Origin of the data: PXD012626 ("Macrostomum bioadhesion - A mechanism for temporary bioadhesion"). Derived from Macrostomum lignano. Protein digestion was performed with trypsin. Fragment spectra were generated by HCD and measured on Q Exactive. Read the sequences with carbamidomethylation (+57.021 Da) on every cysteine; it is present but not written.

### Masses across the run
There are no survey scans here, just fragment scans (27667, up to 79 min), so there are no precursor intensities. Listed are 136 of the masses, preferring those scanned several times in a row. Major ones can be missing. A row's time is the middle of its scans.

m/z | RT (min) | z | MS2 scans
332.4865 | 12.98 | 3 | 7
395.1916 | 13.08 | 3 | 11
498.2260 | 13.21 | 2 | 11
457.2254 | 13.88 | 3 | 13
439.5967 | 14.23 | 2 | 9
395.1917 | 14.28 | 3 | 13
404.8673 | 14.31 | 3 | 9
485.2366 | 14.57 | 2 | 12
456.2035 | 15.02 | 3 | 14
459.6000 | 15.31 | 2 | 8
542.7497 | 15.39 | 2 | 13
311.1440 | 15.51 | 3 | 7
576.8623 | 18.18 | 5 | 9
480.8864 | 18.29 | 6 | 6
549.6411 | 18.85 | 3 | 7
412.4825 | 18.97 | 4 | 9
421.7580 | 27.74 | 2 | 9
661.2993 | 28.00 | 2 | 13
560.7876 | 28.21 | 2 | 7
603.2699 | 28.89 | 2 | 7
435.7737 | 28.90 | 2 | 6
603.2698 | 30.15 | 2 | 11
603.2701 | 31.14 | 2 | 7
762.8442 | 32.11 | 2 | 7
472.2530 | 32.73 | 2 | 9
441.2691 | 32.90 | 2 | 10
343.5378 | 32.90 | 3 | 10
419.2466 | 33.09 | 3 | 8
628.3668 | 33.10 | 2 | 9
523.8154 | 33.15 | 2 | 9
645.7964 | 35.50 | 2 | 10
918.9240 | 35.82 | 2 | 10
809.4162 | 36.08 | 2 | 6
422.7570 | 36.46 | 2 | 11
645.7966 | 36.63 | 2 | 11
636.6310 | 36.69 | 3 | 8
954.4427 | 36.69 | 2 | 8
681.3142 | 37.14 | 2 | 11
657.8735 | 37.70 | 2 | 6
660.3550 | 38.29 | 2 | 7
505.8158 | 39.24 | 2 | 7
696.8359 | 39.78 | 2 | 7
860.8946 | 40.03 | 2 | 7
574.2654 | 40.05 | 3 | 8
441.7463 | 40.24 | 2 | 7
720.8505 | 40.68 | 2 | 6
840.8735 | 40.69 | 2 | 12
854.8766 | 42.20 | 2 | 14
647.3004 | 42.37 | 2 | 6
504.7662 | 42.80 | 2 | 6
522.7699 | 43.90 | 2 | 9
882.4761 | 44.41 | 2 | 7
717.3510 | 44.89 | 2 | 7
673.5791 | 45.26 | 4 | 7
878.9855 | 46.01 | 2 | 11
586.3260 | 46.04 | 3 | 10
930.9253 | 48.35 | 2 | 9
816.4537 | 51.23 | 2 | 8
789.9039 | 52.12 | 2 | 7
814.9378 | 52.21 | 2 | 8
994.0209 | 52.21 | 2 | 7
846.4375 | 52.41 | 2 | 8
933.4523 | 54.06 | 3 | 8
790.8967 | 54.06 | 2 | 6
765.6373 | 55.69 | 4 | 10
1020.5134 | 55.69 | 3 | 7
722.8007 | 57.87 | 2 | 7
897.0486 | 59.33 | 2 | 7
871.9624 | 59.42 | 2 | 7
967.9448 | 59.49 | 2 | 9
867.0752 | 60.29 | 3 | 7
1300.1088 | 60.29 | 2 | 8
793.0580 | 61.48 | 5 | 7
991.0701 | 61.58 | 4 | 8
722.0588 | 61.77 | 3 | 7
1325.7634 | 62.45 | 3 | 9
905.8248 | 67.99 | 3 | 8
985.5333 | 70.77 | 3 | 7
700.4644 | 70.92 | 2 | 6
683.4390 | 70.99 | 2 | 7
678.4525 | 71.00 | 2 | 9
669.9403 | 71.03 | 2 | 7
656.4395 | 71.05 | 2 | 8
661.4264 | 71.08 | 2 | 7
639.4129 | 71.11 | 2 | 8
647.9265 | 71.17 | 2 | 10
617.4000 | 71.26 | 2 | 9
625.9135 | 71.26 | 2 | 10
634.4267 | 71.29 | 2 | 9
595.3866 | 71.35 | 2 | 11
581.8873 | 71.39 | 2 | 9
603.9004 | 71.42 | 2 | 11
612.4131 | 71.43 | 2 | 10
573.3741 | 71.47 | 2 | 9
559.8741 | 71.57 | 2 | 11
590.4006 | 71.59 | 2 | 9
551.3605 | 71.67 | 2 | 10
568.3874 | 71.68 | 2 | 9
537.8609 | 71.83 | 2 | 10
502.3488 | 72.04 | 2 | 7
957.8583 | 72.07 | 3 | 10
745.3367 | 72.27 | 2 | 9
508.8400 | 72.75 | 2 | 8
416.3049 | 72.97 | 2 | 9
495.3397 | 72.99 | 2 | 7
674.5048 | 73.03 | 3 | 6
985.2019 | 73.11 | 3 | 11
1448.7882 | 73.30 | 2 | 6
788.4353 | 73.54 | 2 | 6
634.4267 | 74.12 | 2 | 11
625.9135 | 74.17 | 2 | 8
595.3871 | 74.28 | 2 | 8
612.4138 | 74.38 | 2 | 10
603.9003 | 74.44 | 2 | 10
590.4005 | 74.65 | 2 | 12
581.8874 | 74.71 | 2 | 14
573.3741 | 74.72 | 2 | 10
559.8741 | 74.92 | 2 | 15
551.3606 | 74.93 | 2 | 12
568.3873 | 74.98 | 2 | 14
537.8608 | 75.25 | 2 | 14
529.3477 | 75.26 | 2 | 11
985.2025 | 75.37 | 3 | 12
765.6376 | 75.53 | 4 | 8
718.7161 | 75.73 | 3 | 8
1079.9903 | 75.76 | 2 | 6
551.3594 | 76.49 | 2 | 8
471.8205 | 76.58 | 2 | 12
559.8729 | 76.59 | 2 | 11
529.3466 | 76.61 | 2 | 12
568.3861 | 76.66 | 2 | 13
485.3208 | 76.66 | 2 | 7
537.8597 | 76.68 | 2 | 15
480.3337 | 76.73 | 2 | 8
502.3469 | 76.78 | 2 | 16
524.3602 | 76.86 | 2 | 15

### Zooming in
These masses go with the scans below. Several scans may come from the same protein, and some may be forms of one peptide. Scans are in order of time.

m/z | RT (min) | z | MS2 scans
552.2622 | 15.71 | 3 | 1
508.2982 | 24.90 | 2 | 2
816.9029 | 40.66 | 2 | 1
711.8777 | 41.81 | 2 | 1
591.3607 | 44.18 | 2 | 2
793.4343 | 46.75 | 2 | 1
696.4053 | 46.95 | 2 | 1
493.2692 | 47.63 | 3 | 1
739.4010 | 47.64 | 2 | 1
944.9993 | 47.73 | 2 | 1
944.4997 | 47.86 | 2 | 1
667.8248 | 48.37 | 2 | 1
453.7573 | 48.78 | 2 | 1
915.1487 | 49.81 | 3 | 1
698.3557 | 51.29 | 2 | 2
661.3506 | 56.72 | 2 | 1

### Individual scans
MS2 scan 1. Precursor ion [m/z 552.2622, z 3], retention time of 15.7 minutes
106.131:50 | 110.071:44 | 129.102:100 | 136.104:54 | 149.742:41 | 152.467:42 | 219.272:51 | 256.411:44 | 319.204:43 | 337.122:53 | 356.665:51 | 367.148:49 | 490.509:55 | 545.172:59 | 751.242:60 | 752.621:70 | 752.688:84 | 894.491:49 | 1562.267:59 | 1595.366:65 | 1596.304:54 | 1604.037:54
Matched peaks: nothing assigned
Best candidate: no reliable match

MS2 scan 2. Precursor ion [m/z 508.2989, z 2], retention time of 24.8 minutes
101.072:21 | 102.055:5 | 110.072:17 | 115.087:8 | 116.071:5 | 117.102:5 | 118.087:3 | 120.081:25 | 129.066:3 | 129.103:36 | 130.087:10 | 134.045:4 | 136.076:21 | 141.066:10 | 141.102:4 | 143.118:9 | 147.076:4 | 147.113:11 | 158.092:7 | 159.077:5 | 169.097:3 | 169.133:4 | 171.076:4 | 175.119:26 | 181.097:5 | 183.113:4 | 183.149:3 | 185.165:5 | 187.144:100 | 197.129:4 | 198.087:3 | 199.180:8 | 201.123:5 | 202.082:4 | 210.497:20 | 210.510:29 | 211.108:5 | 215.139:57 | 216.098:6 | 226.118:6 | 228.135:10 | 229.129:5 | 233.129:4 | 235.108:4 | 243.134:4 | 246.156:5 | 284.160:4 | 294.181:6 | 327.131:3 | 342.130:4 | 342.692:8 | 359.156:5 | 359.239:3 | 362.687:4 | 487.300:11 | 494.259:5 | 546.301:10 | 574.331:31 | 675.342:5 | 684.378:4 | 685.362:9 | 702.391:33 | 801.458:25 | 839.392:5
Matched peaks: [(187.14, "a2"), (215.14, "b2"), (702.39, "y7"), (574.33, "y6"), (175.12, "y1"), (801.46, "y8"), (101.07, "imm(Q)"), (487.30, "y5"), (228.14, "int(VQ)"), (685.36, "y7-NH3"), (342.69, "y7-H2O^2+"), (158.09, "y1-NH3"), (216.10, "int(QS)"), (246.16, "y2"), (229.13, "y2-NH3"), (197.13, "b2-H2O"), (684.38, "y7-H2O"), (198.09, "int(QS-H2O)"), (129.07, "int(GA)"), (359.24, "y3")]
Best candidate: TLVQSGAIAR (confidence 99%)

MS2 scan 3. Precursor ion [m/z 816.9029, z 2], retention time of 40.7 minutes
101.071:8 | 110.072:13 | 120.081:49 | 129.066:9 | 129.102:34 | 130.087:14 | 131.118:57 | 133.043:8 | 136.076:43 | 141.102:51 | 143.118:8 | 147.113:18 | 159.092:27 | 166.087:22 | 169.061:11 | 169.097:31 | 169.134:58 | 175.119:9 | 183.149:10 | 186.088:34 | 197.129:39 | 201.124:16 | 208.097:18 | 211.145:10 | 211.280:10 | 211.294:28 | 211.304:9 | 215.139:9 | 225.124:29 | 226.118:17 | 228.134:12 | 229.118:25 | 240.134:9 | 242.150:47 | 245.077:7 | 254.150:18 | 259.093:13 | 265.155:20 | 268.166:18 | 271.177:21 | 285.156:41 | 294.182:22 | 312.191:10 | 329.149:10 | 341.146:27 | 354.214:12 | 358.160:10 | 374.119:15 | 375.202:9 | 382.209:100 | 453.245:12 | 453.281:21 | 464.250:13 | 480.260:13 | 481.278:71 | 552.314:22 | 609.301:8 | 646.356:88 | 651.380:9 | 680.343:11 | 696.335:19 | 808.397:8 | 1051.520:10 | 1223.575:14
Matched peaks: [(120.08, "imm(F)"), (242.15, "b2"), (129.10, "y1-H2O"), (225.12, "b2-NH3"), (159.09, "imm(W)"), (294.18, "y2"), (696.34, "y13^2+"), (147.11, "y1"), (1223.58, "y11"), (130.09, "y1-NH3"), (480.26, "y3"), (680.34, "y5"), (1051.52, "y9"), (101.07, "imm(Q)"), (609.30, "y4"), (808.40, "y6")]
Best candidate: LQPAGDGSVQAEWFK (confidence 99%)

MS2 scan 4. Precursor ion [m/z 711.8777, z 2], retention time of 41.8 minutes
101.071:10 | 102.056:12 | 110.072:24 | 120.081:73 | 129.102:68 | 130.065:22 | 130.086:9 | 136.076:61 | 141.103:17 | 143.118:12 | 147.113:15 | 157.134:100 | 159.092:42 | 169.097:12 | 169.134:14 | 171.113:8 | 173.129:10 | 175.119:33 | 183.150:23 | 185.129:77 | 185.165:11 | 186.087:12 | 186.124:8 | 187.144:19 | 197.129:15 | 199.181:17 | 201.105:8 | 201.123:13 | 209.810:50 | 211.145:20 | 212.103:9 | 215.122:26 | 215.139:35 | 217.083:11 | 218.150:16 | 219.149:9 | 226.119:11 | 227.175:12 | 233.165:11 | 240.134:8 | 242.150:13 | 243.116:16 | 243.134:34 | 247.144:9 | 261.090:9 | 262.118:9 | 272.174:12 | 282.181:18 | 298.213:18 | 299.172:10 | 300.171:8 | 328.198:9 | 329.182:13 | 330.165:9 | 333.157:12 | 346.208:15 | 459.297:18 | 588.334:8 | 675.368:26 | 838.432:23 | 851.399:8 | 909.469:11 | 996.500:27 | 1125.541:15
Matched peaks: [(157.13, "a2"), (185.13, "b2"), (129.10, "y1-H2O"), (136.08, "imm(Y)"), (996.50, "y9"), (675.37, "y6"), (838.43, "y7"), (298.21, "b3"), (459.30, "y4"), (218.15, "y2"), (346.21, "y3"), (147.11, "y1"), (1125.54, "y10"), (329.18, "y3-NH3"), (201.12, "y2-NH3"), (102.06, "imm(E)"), (909.47, "y8"), (101.07, "imm(Q)"), (130.09, "y1-NH3"), (330.17, "int(LES)"), (328.20, "y3-H2O"), (588.33, "y5")]
Best candidate: ALLESAYSELQAK (confidence 99%)

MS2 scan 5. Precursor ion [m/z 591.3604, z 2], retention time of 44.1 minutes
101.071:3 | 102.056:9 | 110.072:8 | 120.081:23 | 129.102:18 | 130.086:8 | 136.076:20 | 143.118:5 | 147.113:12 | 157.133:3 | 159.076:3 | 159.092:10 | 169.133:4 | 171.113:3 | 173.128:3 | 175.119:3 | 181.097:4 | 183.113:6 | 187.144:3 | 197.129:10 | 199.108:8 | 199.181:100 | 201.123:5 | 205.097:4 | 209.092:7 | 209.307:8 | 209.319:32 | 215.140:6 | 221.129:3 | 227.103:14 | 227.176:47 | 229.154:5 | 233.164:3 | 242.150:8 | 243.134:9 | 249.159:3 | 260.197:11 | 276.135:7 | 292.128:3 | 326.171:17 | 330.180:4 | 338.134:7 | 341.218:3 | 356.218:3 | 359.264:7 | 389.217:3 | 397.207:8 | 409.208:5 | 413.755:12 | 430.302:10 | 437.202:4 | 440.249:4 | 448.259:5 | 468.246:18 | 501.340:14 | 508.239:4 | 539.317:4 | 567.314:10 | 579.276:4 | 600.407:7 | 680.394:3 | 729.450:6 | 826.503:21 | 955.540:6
Matched peaks: [(199.18, "a2"), (227.18, "b2"), (826.50, "y8"), (468.25, "int(PEVAA)"), (129.10, "y1-H2O"), (326.17, "int(PEV)"), (227.10, "int(EP)"), (501.34, "y5"), (413.76, "y8^2+"), (147.11, "y1"), (260.20, "y2"), (430.30, "y4"), (567.31, "int(PEVAAV)"), (102.06, "imm(E)"), (243.13, "int(LE)"), (397.21, "int(PEVA)"), (199.11, "int(EP-CO)"), (242.15, "int(VAA)"), (130.09, "y1-NH3"), (209.09, "int(EP-H2O)"), (600.41, "y6"), (359.26, "y3"), (215.14, "int(LE-CO)"), (729.45, "y7"), (955.54, "y9"), (143.12, "int(VA-CO)"), (356.22, "b3"), (171.11, "int(VA)"), (341.22, "int(VAAV)")]
Best candidate: LLEPEVAAVLK (confidence 99%)

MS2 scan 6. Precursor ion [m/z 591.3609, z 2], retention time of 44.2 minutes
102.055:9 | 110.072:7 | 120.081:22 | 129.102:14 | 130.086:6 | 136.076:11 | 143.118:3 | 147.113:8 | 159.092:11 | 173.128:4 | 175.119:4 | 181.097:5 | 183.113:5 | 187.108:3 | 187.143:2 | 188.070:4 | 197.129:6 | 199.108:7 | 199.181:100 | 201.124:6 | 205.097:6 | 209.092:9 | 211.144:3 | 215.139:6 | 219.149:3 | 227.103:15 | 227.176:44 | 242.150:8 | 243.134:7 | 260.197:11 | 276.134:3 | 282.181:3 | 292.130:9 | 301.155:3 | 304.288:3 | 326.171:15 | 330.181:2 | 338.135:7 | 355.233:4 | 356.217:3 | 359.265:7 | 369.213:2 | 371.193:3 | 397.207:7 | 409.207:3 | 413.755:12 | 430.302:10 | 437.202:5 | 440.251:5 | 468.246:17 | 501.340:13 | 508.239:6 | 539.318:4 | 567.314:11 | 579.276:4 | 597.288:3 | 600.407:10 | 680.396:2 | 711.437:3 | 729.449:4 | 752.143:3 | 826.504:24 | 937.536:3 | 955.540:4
Same precursor as scan 5 and at about the same time. Shared peaks include scan 5's y3, y4, y5, y6, y7, y8, y8^2+ and y9.
Matched peaks: [(199.18, "a2"), (227.18, "b2"), (826.50, "y8"), (468.25, "int(PEVAA)"), (326.17, "int(PEV)"), (227.10, "int(EP)"), (129.10, "y1-H2O"), (501.34, "y5"), (413.76, "y8^2+"), (567.31, "int(PEVAAV)"), (260.20, "y2"), (600.41, "y6"), (430.30, "y4"), (102.06, "imm(E)"), (209.09, "int(EP-H2O)"), (147.11, "y1"), (242.15, "int(VAA)"), (359.27, "y3"), (243.13, "int(LE)"), (199.11, "int(EP-CO)"), (397.21, "int(PEVA)"), (215.14, "int(LE-CO)"), (130.09, "y1-NH3"), (955.54, "y9"), (729.45, "y7"), (355.23, "int(AAVL)"), (356.22, "b3"), (937.54, "y9-H2O"), (711.44, "y7-H2O"), (371.19, "int(EVAA)")]
Best candidate: LLEPEVAAVLK (confidence 99%)

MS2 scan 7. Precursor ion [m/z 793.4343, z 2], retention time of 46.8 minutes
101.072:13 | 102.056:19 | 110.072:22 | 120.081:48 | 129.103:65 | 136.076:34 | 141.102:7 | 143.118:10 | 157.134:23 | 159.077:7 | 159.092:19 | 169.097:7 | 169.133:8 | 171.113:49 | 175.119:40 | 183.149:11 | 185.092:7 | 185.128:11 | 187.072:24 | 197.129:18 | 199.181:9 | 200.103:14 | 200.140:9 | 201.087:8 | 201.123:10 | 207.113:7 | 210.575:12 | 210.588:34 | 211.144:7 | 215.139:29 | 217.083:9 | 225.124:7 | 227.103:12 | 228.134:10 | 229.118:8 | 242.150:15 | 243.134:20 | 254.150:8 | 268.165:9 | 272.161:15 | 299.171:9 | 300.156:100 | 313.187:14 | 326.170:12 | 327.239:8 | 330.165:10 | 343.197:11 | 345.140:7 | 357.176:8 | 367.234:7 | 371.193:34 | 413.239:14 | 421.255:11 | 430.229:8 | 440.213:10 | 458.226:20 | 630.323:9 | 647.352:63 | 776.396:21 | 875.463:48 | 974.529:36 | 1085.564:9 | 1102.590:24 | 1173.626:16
Matched peaks: [(300.16, "b3"), (647.35, "y5"), (171.11, "b2"), (875.46, "y7"), (120.08, "imm(F)"), (175.12, "y1"), (974.53, "y8"), (371.19, "int(GELA)"), (215.14, "int(EL-CO)"), (1102.59, "y9"), (187.07, "int(GE)"), (157.13, "int(LA-CO)"), (776.40, "y6"), (243.13, "int(EL)"), (102.06, "imm(E)"), (1173.63, "y10"), (272.16, "a3"), (200.10, "int(AQ)"), (313.19, "int(LAQ)"), (413.24, "b4"), (101.07, "imm(Q)"), (326.17, "int(VEP)"), (227.10, "int(EP)"), (421.26, "y3"), (185.13, "int(LA)"), (228.13, "int(QV)"), (143.12, "a2"), (201.12, "int(VE-CO)"), (200.14, "int(QV-CO)"), (630.32, "y5-NH3"), (299.17, "int(AQV)"), (1085.56, "y9-NH3"), (229.12, "int(VE)"), (159.08, "int(GE-CO)"), (225.12, "int(EL-H2O)")]
Best candidate: IGELAQVVEPEFVR (confidence 99%)

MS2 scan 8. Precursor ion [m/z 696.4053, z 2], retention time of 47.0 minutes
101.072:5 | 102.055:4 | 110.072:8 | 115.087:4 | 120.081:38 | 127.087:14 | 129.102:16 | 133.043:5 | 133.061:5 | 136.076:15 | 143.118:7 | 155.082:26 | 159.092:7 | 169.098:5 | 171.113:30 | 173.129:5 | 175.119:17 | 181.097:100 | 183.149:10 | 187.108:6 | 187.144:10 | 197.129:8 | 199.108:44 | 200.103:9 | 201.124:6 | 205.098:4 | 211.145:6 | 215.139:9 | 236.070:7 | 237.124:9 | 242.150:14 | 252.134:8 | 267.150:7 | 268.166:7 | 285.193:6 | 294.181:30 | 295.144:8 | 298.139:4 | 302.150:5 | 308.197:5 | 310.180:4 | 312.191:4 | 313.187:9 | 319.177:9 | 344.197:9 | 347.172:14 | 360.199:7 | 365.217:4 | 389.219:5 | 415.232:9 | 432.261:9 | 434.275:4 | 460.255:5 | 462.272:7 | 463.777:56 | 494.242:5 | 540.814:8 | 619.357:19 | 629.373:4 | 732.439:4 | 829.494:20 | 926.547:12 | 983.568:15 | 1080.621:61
Matched peaks: [(181.10, "b2-H2O"), (1080.62, "y10"), (463.78, "y8^2+"), (199.11, "b2"), (171.11, "a2"), (294.18, "b3-H2O"), (155.08, "int(PG)"), (829.49, "y7"), (619.36, "y5"), (175.12, "y1"), (136.08, "imm(Y)"), (983.57, "y9"), (127.09, "int(PG-CO)"), (926.55, "y8"), (183.15, "int(LP-CO)"), (187.14, "int(TL-CO)"), (215.14, "int(TL)"), (540.81, "y10^2+"), (197.13, "int(TL-H2O)"), (252.13, "int(PGP)"), (268.17, "int(LPG)"), (462.27, "int(PGPPL)"), (211.15, "int(LP)"), (169.10, "int(PA)"), (308.20, "int(PPL)"), (312.19, "b3"), (732.44, "y6"), (365.22, "int(LPGP)")]
Best candidate: PTLPGPPLPAYLR (confidence 99%)

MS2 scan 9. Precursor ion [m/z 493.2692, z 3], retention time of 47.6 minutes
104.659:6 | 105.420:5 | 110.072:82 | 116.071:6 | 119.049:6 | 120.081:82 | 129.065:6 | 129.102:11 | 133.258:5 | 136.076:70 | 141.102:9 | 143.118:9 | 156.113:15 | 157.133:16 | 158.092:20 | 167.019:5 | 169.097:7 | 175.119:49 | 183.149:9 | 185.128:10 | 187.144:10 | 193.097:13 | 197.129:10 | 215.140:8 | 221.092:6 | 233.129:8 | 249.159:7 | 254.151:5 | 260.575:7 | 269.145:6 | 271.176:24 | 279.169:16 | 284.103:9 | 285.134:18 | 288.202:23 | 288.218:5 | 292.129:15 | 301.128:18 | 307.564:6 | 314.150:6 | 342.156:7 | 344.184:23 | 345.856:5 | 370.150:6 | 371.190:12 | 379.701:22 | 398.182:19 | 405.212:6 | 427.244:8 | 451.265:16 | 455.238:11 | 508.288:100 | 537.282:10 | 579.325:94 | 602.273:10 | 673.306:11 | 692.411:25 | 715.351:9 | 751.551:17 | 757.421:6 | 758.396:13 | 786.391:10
Matched peaks: [(508.29, "y4"), (579.33, "y5"), (120.08, "imm(F)"), (110.07, "imm(H)"), (136.08, "imm(Y)"), (175.12, "y1"), (692.41, "y6"), (271.18, "y2-NH3"), (288.20, "y2"), (158.09, "y1-NH3"), (398.18, "int(PYH)"), (285.13, "int(HF)"), (301.13, "int(YH)"), (451.27, "y3"), (157.13, "int(LA-CO)"), (292.13, "int(AGY)"), (758.40, "a7"), (193.10, "int(GY-CO)"), (673.31, "b6"), (455.24, "int(HFGI)"), (602.27, "int(PYHFG)"), (185.13, "int(LA)"), (786.39, "b7"), (141.10, "a2"), (715.35, "int(PYHFGI)"), (169.10, "b2"), (342.16, "int(HFG)"), (405.21, "int(LAGY)"), (221.09, "int(GY)"), (314.15, "b3-H2O"), (129.07, "int(AG)")]
Best candidate: APYHFGILAGYLR (confidence 99%)

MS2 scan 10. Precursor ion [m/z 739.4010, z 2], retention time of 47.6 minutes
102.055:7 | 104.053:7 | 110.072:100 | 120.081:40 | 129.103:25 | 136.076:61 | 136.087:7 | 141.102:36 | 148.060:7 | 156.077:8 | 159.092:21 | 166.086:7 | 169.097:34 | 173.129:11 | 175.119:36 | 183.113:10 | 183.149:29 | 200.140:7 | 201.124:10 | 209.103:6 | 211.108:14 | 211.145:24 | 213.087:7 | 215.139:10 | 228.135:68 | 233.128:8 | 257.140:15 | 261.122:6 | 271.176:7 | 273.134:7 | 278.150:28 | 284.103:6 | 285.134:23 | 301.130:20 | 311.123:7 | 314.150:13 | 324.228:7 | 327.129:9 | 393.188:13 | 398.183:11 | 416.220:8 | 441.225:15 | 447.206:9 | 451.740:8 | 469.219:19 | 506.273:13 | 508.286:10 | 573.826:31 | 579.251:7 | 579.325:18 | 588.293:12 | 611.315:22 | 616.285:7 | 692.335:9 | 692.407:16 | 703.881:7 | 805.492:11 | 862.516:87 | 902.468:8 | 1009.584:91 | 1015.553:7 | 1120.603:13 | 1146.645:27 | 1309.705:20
Same neutral mass as scan 9, in a different charge state and at about the same time. Shared peaks include scan 9's b2, y1, y4, y5 and y6.
Matched peaks: [(110.07, "imm(H)"), (1009.58, "y9"), (862.52, "y8"), (136.08, "imm(Y)"), (120.08, "imm(F)"), (175.12, "y1"), (141.10, "a2"), (169.10, "b2"), (573.83, "y10^2+"), (1146.65, "y10"), (285.13, "int(HF)"), (1309.71, "y11"), (301.13, "int(YH)"), (469.22, "b4"), (579.33, "y5"), (692.41, "y6"), (257.14, "int(HF-CO)"), (441.23, "a4"), (314.15, "b3-H2O"), (588.29, "a5"), (398.18, "int(PYH)"), (805.49, "y7"), (508.29, "y4"), (233.13, "int(PY-CO)"), (703.88, "y12^2+"), (273.13, "int(YH-CO)"), (271.18, "y2-NH3"), (616.29, "b5"), (261.12, "int(PY)")]
Best candidate: APYHFGILAGYLR (confidence 99%)

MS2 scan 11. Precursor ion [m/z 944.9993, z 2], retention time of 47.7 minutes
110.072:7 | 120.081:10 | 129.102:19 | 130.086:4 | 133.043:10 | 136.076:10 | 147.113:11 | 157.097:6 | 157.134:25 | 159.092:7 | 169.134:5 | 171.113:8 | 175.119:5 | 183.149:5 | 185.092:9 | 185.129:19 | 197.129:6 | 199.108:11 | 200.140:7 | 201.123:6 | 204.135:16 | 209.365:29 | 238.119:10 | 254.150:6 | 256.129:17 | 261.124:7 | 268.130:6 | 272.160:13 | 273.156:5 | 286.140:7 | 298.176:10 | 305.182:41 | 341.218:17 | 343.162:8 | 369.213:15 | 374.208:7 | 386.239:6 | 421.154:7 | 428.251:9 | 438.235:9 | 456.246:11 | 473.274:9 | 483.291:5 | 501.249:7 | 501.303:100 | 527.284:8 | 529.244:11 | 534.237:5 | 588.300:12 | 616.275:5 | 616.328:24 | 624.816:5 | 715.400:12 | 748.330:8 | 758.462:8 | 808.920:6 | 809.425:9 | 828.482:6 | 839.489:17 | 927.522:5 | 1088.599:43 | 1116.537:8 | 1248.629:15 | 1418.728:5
Matched peaks: [(501.30, "y5"), (1088.60, "y10"), (305.18, "y3"), (157.13, "a2"), (616.33, "y6"), (129.10, "y1-H2O"), (185.13, "b2"), (341.22, "a4"), (256.13, "int(PTG)"), (204.14, "y2"), (1248.63, "y11"), (369.21, "b4"), (272.16, "b3"), (588.30, "int(PYLVD)"), (715.40, "y7"), (199.11, "int(PT)"), (529.24, "int(PTGLC)"), (147.11, "y1"), (238.12, "int(PTG-H2O)"), (133.04, "imm(C(cam))"), (298.18, "int(ISP)"), (136.08, "imm(Y)"), (185.09, "int(SP)"), (809.43, "y15^2+ M+1"), (473.27, "int(PYLV)"), (171.11, "int(GL)"), (527.28, "b6"), (343.16, "int(SPTG)"), (421.15, "int(CPY)"), (374.21, "int(PYL)"), (261.12, "int(PY)"), (286.14, "int(SPT)"), (828.48, "y8"), (197.13, "int(PV)"), (268.13, "int(SPT-H2O)"), (254.15, "b3-H2O"), (157.10, "int(SP-CO)"), (201.12, "int(IS)"), (808.92, "y15^2+"), (386.24, "y4-H2O"), (169.13, "int(PV-CO)"), (483.29, "y5-H2O"), (534.24, "int(LCPY)"), (1418.73, "y13"), (624.82, "y11^2+"), (130.09, "y1-NH3")]
Best candidate: AISPTGLCPYLVDPVTGK with an M+1 precursor (confidence 99%)

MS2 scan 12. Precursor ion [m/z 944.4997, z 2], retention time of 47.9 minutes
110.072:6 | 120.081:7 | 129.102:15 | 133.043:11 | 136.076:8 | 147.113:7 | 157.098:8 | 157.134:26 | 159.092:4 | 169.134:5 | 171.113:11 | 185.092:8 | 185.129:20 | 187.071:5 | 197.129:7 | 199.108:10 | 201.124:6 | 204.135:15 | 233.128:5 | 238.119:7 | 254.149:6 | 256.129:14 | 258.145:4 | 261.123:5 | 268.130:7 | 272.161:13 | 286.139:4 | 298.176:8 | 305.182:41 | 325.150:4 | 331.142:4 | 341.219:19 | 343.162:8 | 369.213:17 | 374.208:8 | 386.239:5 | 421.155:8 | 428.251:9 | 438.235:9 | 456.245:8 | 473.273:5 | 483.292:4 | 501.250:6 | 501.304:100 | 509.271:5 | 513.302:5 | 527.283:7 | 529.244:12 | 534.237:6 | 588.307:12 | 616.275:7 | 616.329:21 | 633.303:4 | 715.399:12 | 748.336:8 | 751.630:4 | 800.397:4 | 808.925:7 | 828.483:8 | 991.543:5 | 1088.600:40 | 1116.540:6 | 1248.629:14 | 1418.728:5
Matched peaks: [(501.30, "y5"), (305.18, "y3"), (1088.60, "y10"), (157.13, "a2"), (616.33, "y6"), (185.13, "b2"), (341.22, "a4"), (369.21, "b4"), (129.10, "y1-H2O"), (204.14, "y2"), (1248.63, "y11"), (256.13, "int(PTG)"), (272.16, "b3"), (529.24, "int(PTGLC)"), (715.40, "y7"), (588.31, "int(PYLVD)"), (133.04, "imm(C(cam))"), (171.11, "int(GL)"), (199.11, "int(PT)"), (298.18, "int(ISP)"), (185.09, "int(SP)"), (374.21, "int(PYL)"), (828.48, "y8"), (343.16, "int(SPTG)"), (136.08, "imm(Y)"), (157.10, "int(SP-CO)"), (421.16, "int(CPY)"), (808.93, "y15^2+"), (147.11, "y1"), (197.13, "int(PV)"), (527.28, "b6"), (238.12, "int(PTG-H2O)"), (268.13, "int(SPT-H2O)"), (201.12, "int(IS)"), (534.24, "int(LCPY)"), (254.15, "b3-H2O"), (261.12, "int(PY)"), (169.13, "int(PV-CO)"), (991.54, "y9"), (509.27, "b6-H2O"), (473.27, "int(PYLV)"), (386.24, "y4-H2O"), (1418.73, "y13"), (233.13, "int(PY-CO)"), (483.29, "y5-H2O"), (286.14, "int(SPT)"), (331.14, "int(GLC)"), (800.40, "b8"), (258.15, "int(VTG)")]
Best candidate: AISPTGLCPYLVDPVTGK (confidence 99%)

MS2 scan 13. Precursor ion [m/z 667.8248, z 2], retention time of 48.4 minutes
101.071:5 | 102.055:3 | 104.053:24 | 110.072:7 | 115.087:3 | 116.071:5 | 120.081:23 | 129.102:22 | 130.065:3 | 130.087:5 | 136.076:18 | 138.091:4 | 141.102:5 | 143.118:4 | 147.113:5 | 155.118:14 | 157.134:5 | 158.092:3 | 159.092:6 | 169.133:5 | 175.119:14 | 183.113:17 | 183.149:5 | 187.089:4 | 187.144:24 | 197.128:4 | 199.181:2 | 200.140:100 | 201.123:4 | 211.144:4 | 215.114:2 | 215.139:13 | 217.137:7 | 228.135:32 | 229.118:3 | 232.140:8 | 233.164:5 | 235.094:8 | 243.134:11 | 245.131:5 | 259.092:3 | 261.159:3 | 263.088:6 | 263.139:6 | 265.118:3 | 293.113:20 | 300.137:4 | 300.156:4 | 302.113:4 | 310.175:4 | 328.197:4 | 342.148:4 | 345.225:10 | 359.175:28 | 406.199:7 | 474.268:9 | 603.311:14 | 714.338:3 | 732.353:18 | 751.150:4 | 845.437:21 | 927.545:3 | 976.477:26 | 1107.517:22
Matched peaks: [(200.14, "a2"), (228.14, "b2"), (359.18, "b3"), (976.48, "y8"), (104.05, "imm(M)"), (1107.52, "y9"), (845.44, "y7"), (175.12, "y1"), (215.14, "int(LE-CO)"), (243.13, "int(LE)"), (345.23, "y3"), (474.27, "y4"), (232.14, "y2"), (235.09, "int(MM-CO)"), (217.14, "int(LM-CO)"), (263.09, "int(MM)"), (245.13, "int(LM)"), (342.15, "b3-NH3"), (328.20, "y3-NH3"), (300.16, "int(ELG)"), (259.09, "int(EE)"), (714.34, "b6-H2O"), (158.09, "y1-NH3"), (102.06, "imm(E)"), (215.11, "y2-NH3")]
Best candidate: NLMMLEEELGR (confidence 99%)

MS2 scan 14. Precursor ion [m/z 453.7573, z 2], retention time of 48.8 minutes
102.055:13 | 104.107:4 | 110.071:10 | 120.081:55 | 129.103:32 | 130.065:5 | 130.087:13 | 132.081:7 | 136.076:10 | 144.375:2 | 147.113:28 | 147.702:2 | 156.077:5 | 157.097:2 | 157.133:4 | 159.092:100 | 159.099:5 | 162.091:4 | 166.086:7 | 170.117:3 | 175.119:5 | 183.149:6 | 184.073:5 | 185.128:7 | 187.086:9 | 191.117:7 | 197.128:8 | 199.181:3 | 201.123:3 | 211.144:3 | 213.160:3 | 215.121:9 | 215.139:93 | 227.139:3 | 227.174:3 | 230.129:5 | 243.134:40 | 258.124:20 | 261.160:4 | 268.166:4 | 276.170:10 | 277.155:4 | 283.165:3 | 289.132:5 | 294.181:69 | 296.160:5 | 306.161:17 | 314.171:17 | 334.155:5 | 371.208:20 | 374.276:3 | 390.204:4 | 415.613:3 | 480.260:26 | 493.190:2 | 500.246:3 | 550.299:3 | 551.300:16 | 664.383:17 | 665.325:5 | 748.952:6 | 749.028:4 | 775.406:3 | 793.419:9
Matched peaks: [(159.09, "imm(W)"), (215.14, "a2"), (294.18, "y2"), (120.08, "imm(F)"), (243.13, "b2"), (129.10, "y1-H2O"), (147.11, "y1"), (480.26, "y3"), (371.21, "int(LAW)"), (258.12, "int(AW)"), (664.38, "y5"), (306.16, "int(WF-CO)"), (314.17, "int(ELA)"), (551.30, "y4"), (102.06, "imm(E)"), (130.09, "y1-NH3"), (276.17, "y2-H2O"), (793.42, "y6"), (185.13, "int(LA)"), (334.16, "int(WF)"), (230.13, "int(AW-CO)"), (296.16, "int(ELA-H2O)"), (157.13, "int(LA-CO)"), (277.16, "y2-NH3")]
Best candidate: IELAWFK (confidence 95%)

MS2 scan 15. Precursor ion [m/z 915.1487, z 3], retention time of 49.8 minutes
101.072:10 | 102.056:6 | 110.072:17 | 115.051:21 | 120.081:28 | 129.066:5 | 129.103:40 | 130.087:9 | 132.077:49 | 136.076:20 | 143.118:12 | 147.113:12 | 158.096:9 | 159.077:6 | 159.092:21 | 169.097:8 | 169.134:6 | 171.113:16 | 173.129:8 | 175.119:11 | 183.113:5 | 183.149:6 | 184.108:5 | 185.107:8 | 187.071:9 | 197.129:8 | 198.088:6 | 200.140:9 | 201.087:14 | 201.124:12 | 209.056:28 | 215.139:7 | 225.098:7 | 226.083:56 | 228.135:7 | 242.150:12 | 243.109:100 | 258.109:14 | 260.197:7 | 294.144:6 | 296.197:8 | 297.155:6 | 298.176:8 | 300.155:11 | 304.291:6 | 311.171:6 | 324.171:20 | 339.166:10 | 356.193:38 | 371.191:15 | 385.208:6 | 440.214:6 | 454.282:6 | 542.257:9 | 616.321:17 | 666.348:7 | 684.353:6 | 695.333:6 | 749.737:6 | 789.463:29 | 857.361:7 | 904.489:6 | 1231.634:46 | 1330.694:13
Matched peaks: [(243.11, "b2"), (226.08, "b2-NH3"), (1231.63, "y10"), (129.10, "y1-H2O"), (356.19, "b3"), (789.46, "y6"), (120.08, "imm(F)"), (616.32, "y10^2+"), (171.11, "int(LG)"), (371.19, "int(LGEA)"), (201.09, "int(EA)"), (258.11, "int(GEA)"), (1330.69, "y11"), (201.12, "int(TV)"), (147.11, "y1"), (143.12, "int(LG-CO)"), (242.15, "int(QL)"), (300.16, "int(LGE)"), (339.17, "b3-NH3"), (101.07, "imm(Q)"), (542.26, "b5"), (187.07, "int(GE)"), (130.09, "y1-NH3"), (197.13, "int(VP)"), (173.13, "int(TV-CO)"), (298.18, "int(VPT)"), (296.20, "int(VVP)"), (215.14, "int(TL)"), (225.10, "b2-H2O"), (260.20, "y2"), (904.49, "y7"), (169.13, "int(VP-CO)"), (102.06, "imm(E)"), (159.08, "int(GE-CO)"), (695.33, "b7-NH3"), (183.11, "int(TV-H2O)")]
Best candidate: NQLGEAVAESTLTVVPTEDFRPELK (confidence 90%)

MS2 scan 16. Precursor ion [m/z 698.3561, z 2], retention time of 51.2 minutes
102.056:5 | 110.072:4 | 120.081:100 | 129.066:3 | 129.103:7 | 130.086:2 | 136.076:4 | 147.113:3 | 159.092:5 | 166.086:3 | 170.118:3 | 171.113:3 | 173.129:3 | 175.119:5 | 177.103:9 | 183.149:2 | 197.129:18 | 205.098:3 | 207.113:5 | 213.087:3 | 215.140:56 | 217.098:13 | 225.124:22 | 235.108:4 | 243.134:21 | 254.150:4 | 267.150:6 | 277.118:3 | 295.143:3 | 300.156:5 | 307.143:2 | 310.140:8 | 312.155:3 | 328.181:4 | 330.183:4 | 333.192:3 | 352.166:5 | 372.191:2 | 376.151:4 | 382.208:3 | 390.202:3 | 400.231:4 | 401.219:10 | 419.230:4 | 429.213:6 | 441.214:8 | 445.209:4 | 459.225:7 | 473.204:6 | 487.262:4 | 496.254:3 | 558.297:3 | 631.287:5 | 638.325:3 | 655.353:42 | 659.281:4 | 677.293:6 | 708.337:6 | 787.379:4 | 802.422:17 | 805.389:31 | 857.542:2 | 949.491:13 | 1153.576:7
Matched peaks: [(120.08, "imm(F)"), (215.14, "a2"), (655.35, "y7"), (225.12, "b2-H2O"), (243.13, "b2"), (802.42, "y8"), (949.49, "y9"), (177.10, "int(GF-CO)"), (1153.58, "y11"), (267.15, "int(FF-CO)"), (429.21, "b4-H2O"), (300.16, "b3"), (175.12, "y1"), (352.17, "int(GFF)"), (102.06, "a1"), (328.18, "y7^2+"), (400.23, "y4"), (487.26, "y5"), (205.10, "int(GF)"), (638.33, "y7-NH3"), (295.14, "int(FF)"), (558.30, "y6"), (171.11, "int(LG)")]
Best candidate: ELGFFFPASGPAR (confidence 99%)

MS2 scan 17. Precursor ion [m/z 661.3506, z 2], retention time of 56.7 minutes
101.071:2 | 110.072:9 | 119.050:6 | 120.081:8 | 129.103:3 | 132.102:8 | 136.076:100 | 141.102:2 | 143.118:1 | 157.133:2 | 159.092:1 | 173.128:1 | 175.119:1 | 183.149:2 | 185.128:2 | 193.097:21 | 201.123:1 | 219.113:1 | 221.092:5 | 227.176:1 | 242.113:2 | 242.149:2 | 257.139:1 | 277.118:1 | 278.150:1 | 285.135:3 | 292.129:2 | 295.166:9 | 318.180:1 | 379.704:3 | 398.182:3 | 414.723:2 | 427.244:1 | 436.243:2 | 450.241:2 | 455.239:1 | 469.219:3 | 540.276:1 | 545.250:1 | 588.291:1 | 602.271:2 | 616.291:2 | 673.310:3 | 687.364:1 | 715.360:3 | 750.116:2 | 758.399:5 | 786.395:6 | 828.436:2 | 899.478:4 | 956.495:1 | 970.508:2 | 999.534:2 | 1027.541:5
Compared with scan 9, this peptide measures about 156.10 Da lighter. Shared peaks include scan 9's b6 and b7. Moved by the same mass: scan 9's y2 to 132.10 (y1 here), y3 to 295.17 (y2 here).
Matched peaks: [(136.08, "imm(Y)"), (193.10, "int(GY-CO)"), (110.07, "imm(H)"), (295.17, "y2"), (120.08, "imm(F)"), (132.10, "y1"), (786.40, "b7"), (221.09, "int(GY)"), (1027.54, "b10"), (758.40, "a7"), (899.48, "b8"), (673.31, "b6"), (469.22, "b4"), (398.18, "int(PYH)"), (715.36, "int(PYHFGI)"), (285.14, "int(HF)"), (616.29, "b5"), (157.13, "int(LA-CO)"), (242.15, "int(LAG)"), (602.27, "int(PYHFG)"), (141.10, "a2"), (185.13, "int(LA)"), (970.51, "b9"), (450.24, "b8^2+"), (292.13, "int(AGY)"), (588.29, "a5"), (455.24, "int(HFGI)"), (257.14, "int(HF-CO)"), (227.18, "int(IL)"), (318.18, "int(FGI)"), (545.25, "int(PYHF)")]
Best candidate: APYHFGILAGYL (confidence 99%)

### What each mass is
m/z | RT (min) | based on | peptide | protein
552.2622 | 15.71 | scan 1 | unassigned | -
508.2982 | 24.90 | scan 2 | TLVQSGAIAR | Glutathione transferase (A0A1I8H018)
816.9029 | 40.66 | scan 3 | LQPAGDGSVQAEWFK | Ig-like domain-containing protein (A0A1I8ITN0)
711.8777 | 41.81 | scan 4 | ALLESAYSELQAK | NADH dehydrogenase [ubiquinone] 1 beta subcomplex subunit 9 (A0A267G047)
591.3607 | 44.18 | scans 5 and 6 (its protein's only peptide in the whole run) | LLEPEVAAVLK | protein-serine/threonine phosphatase (A0A1I8G7B0) (rests on one peptide)
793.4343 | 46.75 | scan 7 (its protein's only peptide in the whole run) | IGELAQVVEPEFVR | TOG domain-containing protein (A0A1I8H4X3) (rests on one peptide)
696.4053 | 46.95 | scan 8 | PTLPGPPLPAYLR | NADH dehydrogenase [ubiquinone] 1 beta subcomplex subunit 9 (A0A267G047)
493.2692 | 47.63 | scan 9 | APYHFGILAGYLR | Glutathione transferase (A0A1I8H018)
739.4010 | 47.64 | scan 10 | APYHFGILAGYLR | Glutathione transferase (A0A1I8H018)
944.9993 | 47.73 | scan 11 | AISPTGLCPYLVDPVTGK with an M+1 precursor | Glutathione transferase (A0A1I8H018)
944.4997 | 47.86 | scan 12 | AISPTGLCPYLVDPVTGK | Glutathione transferase (A0A1I8H018)
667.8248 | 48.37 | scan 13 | NLMMLEEELGR | Ig-like domain-containing protein (A0A1I8ITN0)
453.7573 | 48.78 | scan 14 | IELAWFK | Ig-like domain-containing protein (A0A1I8ITN0)
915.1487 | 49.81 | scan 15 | NQLGEAVAESTLTVVPTEDFRPELK | Ig-like domain-containing protein (A0A1I8ITN0)
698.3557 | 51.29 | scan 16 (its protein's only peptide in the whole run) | ELGFFFPASGPAR | DM10 domain-containing protein (A0A1I8GUN8) (rests on one peptide)
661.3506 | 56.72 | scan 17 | APYHFGILAGYL | Glutathione transferase (A0A1I8H018)

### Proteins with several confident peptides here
- Scans 2, 9, 10, 11, 12 and 17: 4 peptides of Glutathione transferase (A0A1I8H018). These scans cover residues 44-71 and 127-139 of its 212 residues.
- Scans 3, 13, 14 and 15: 4 peptides of Ig-like domain-containing protein (A0A1I8ITN0). These scans cover residues 973-987, 1254-1260, 1337-1347 and 1582-1606 of its 1756 residues.
- Scans 4 and 8: 2 peptides of NADH dehydrogenase [ubiquinone] 1 beta subcomplex subunit 9 (BOX15_Mlig005215g1, A0A267G047). These scans cover residues 2-14 and 70-82 of its 158 residues.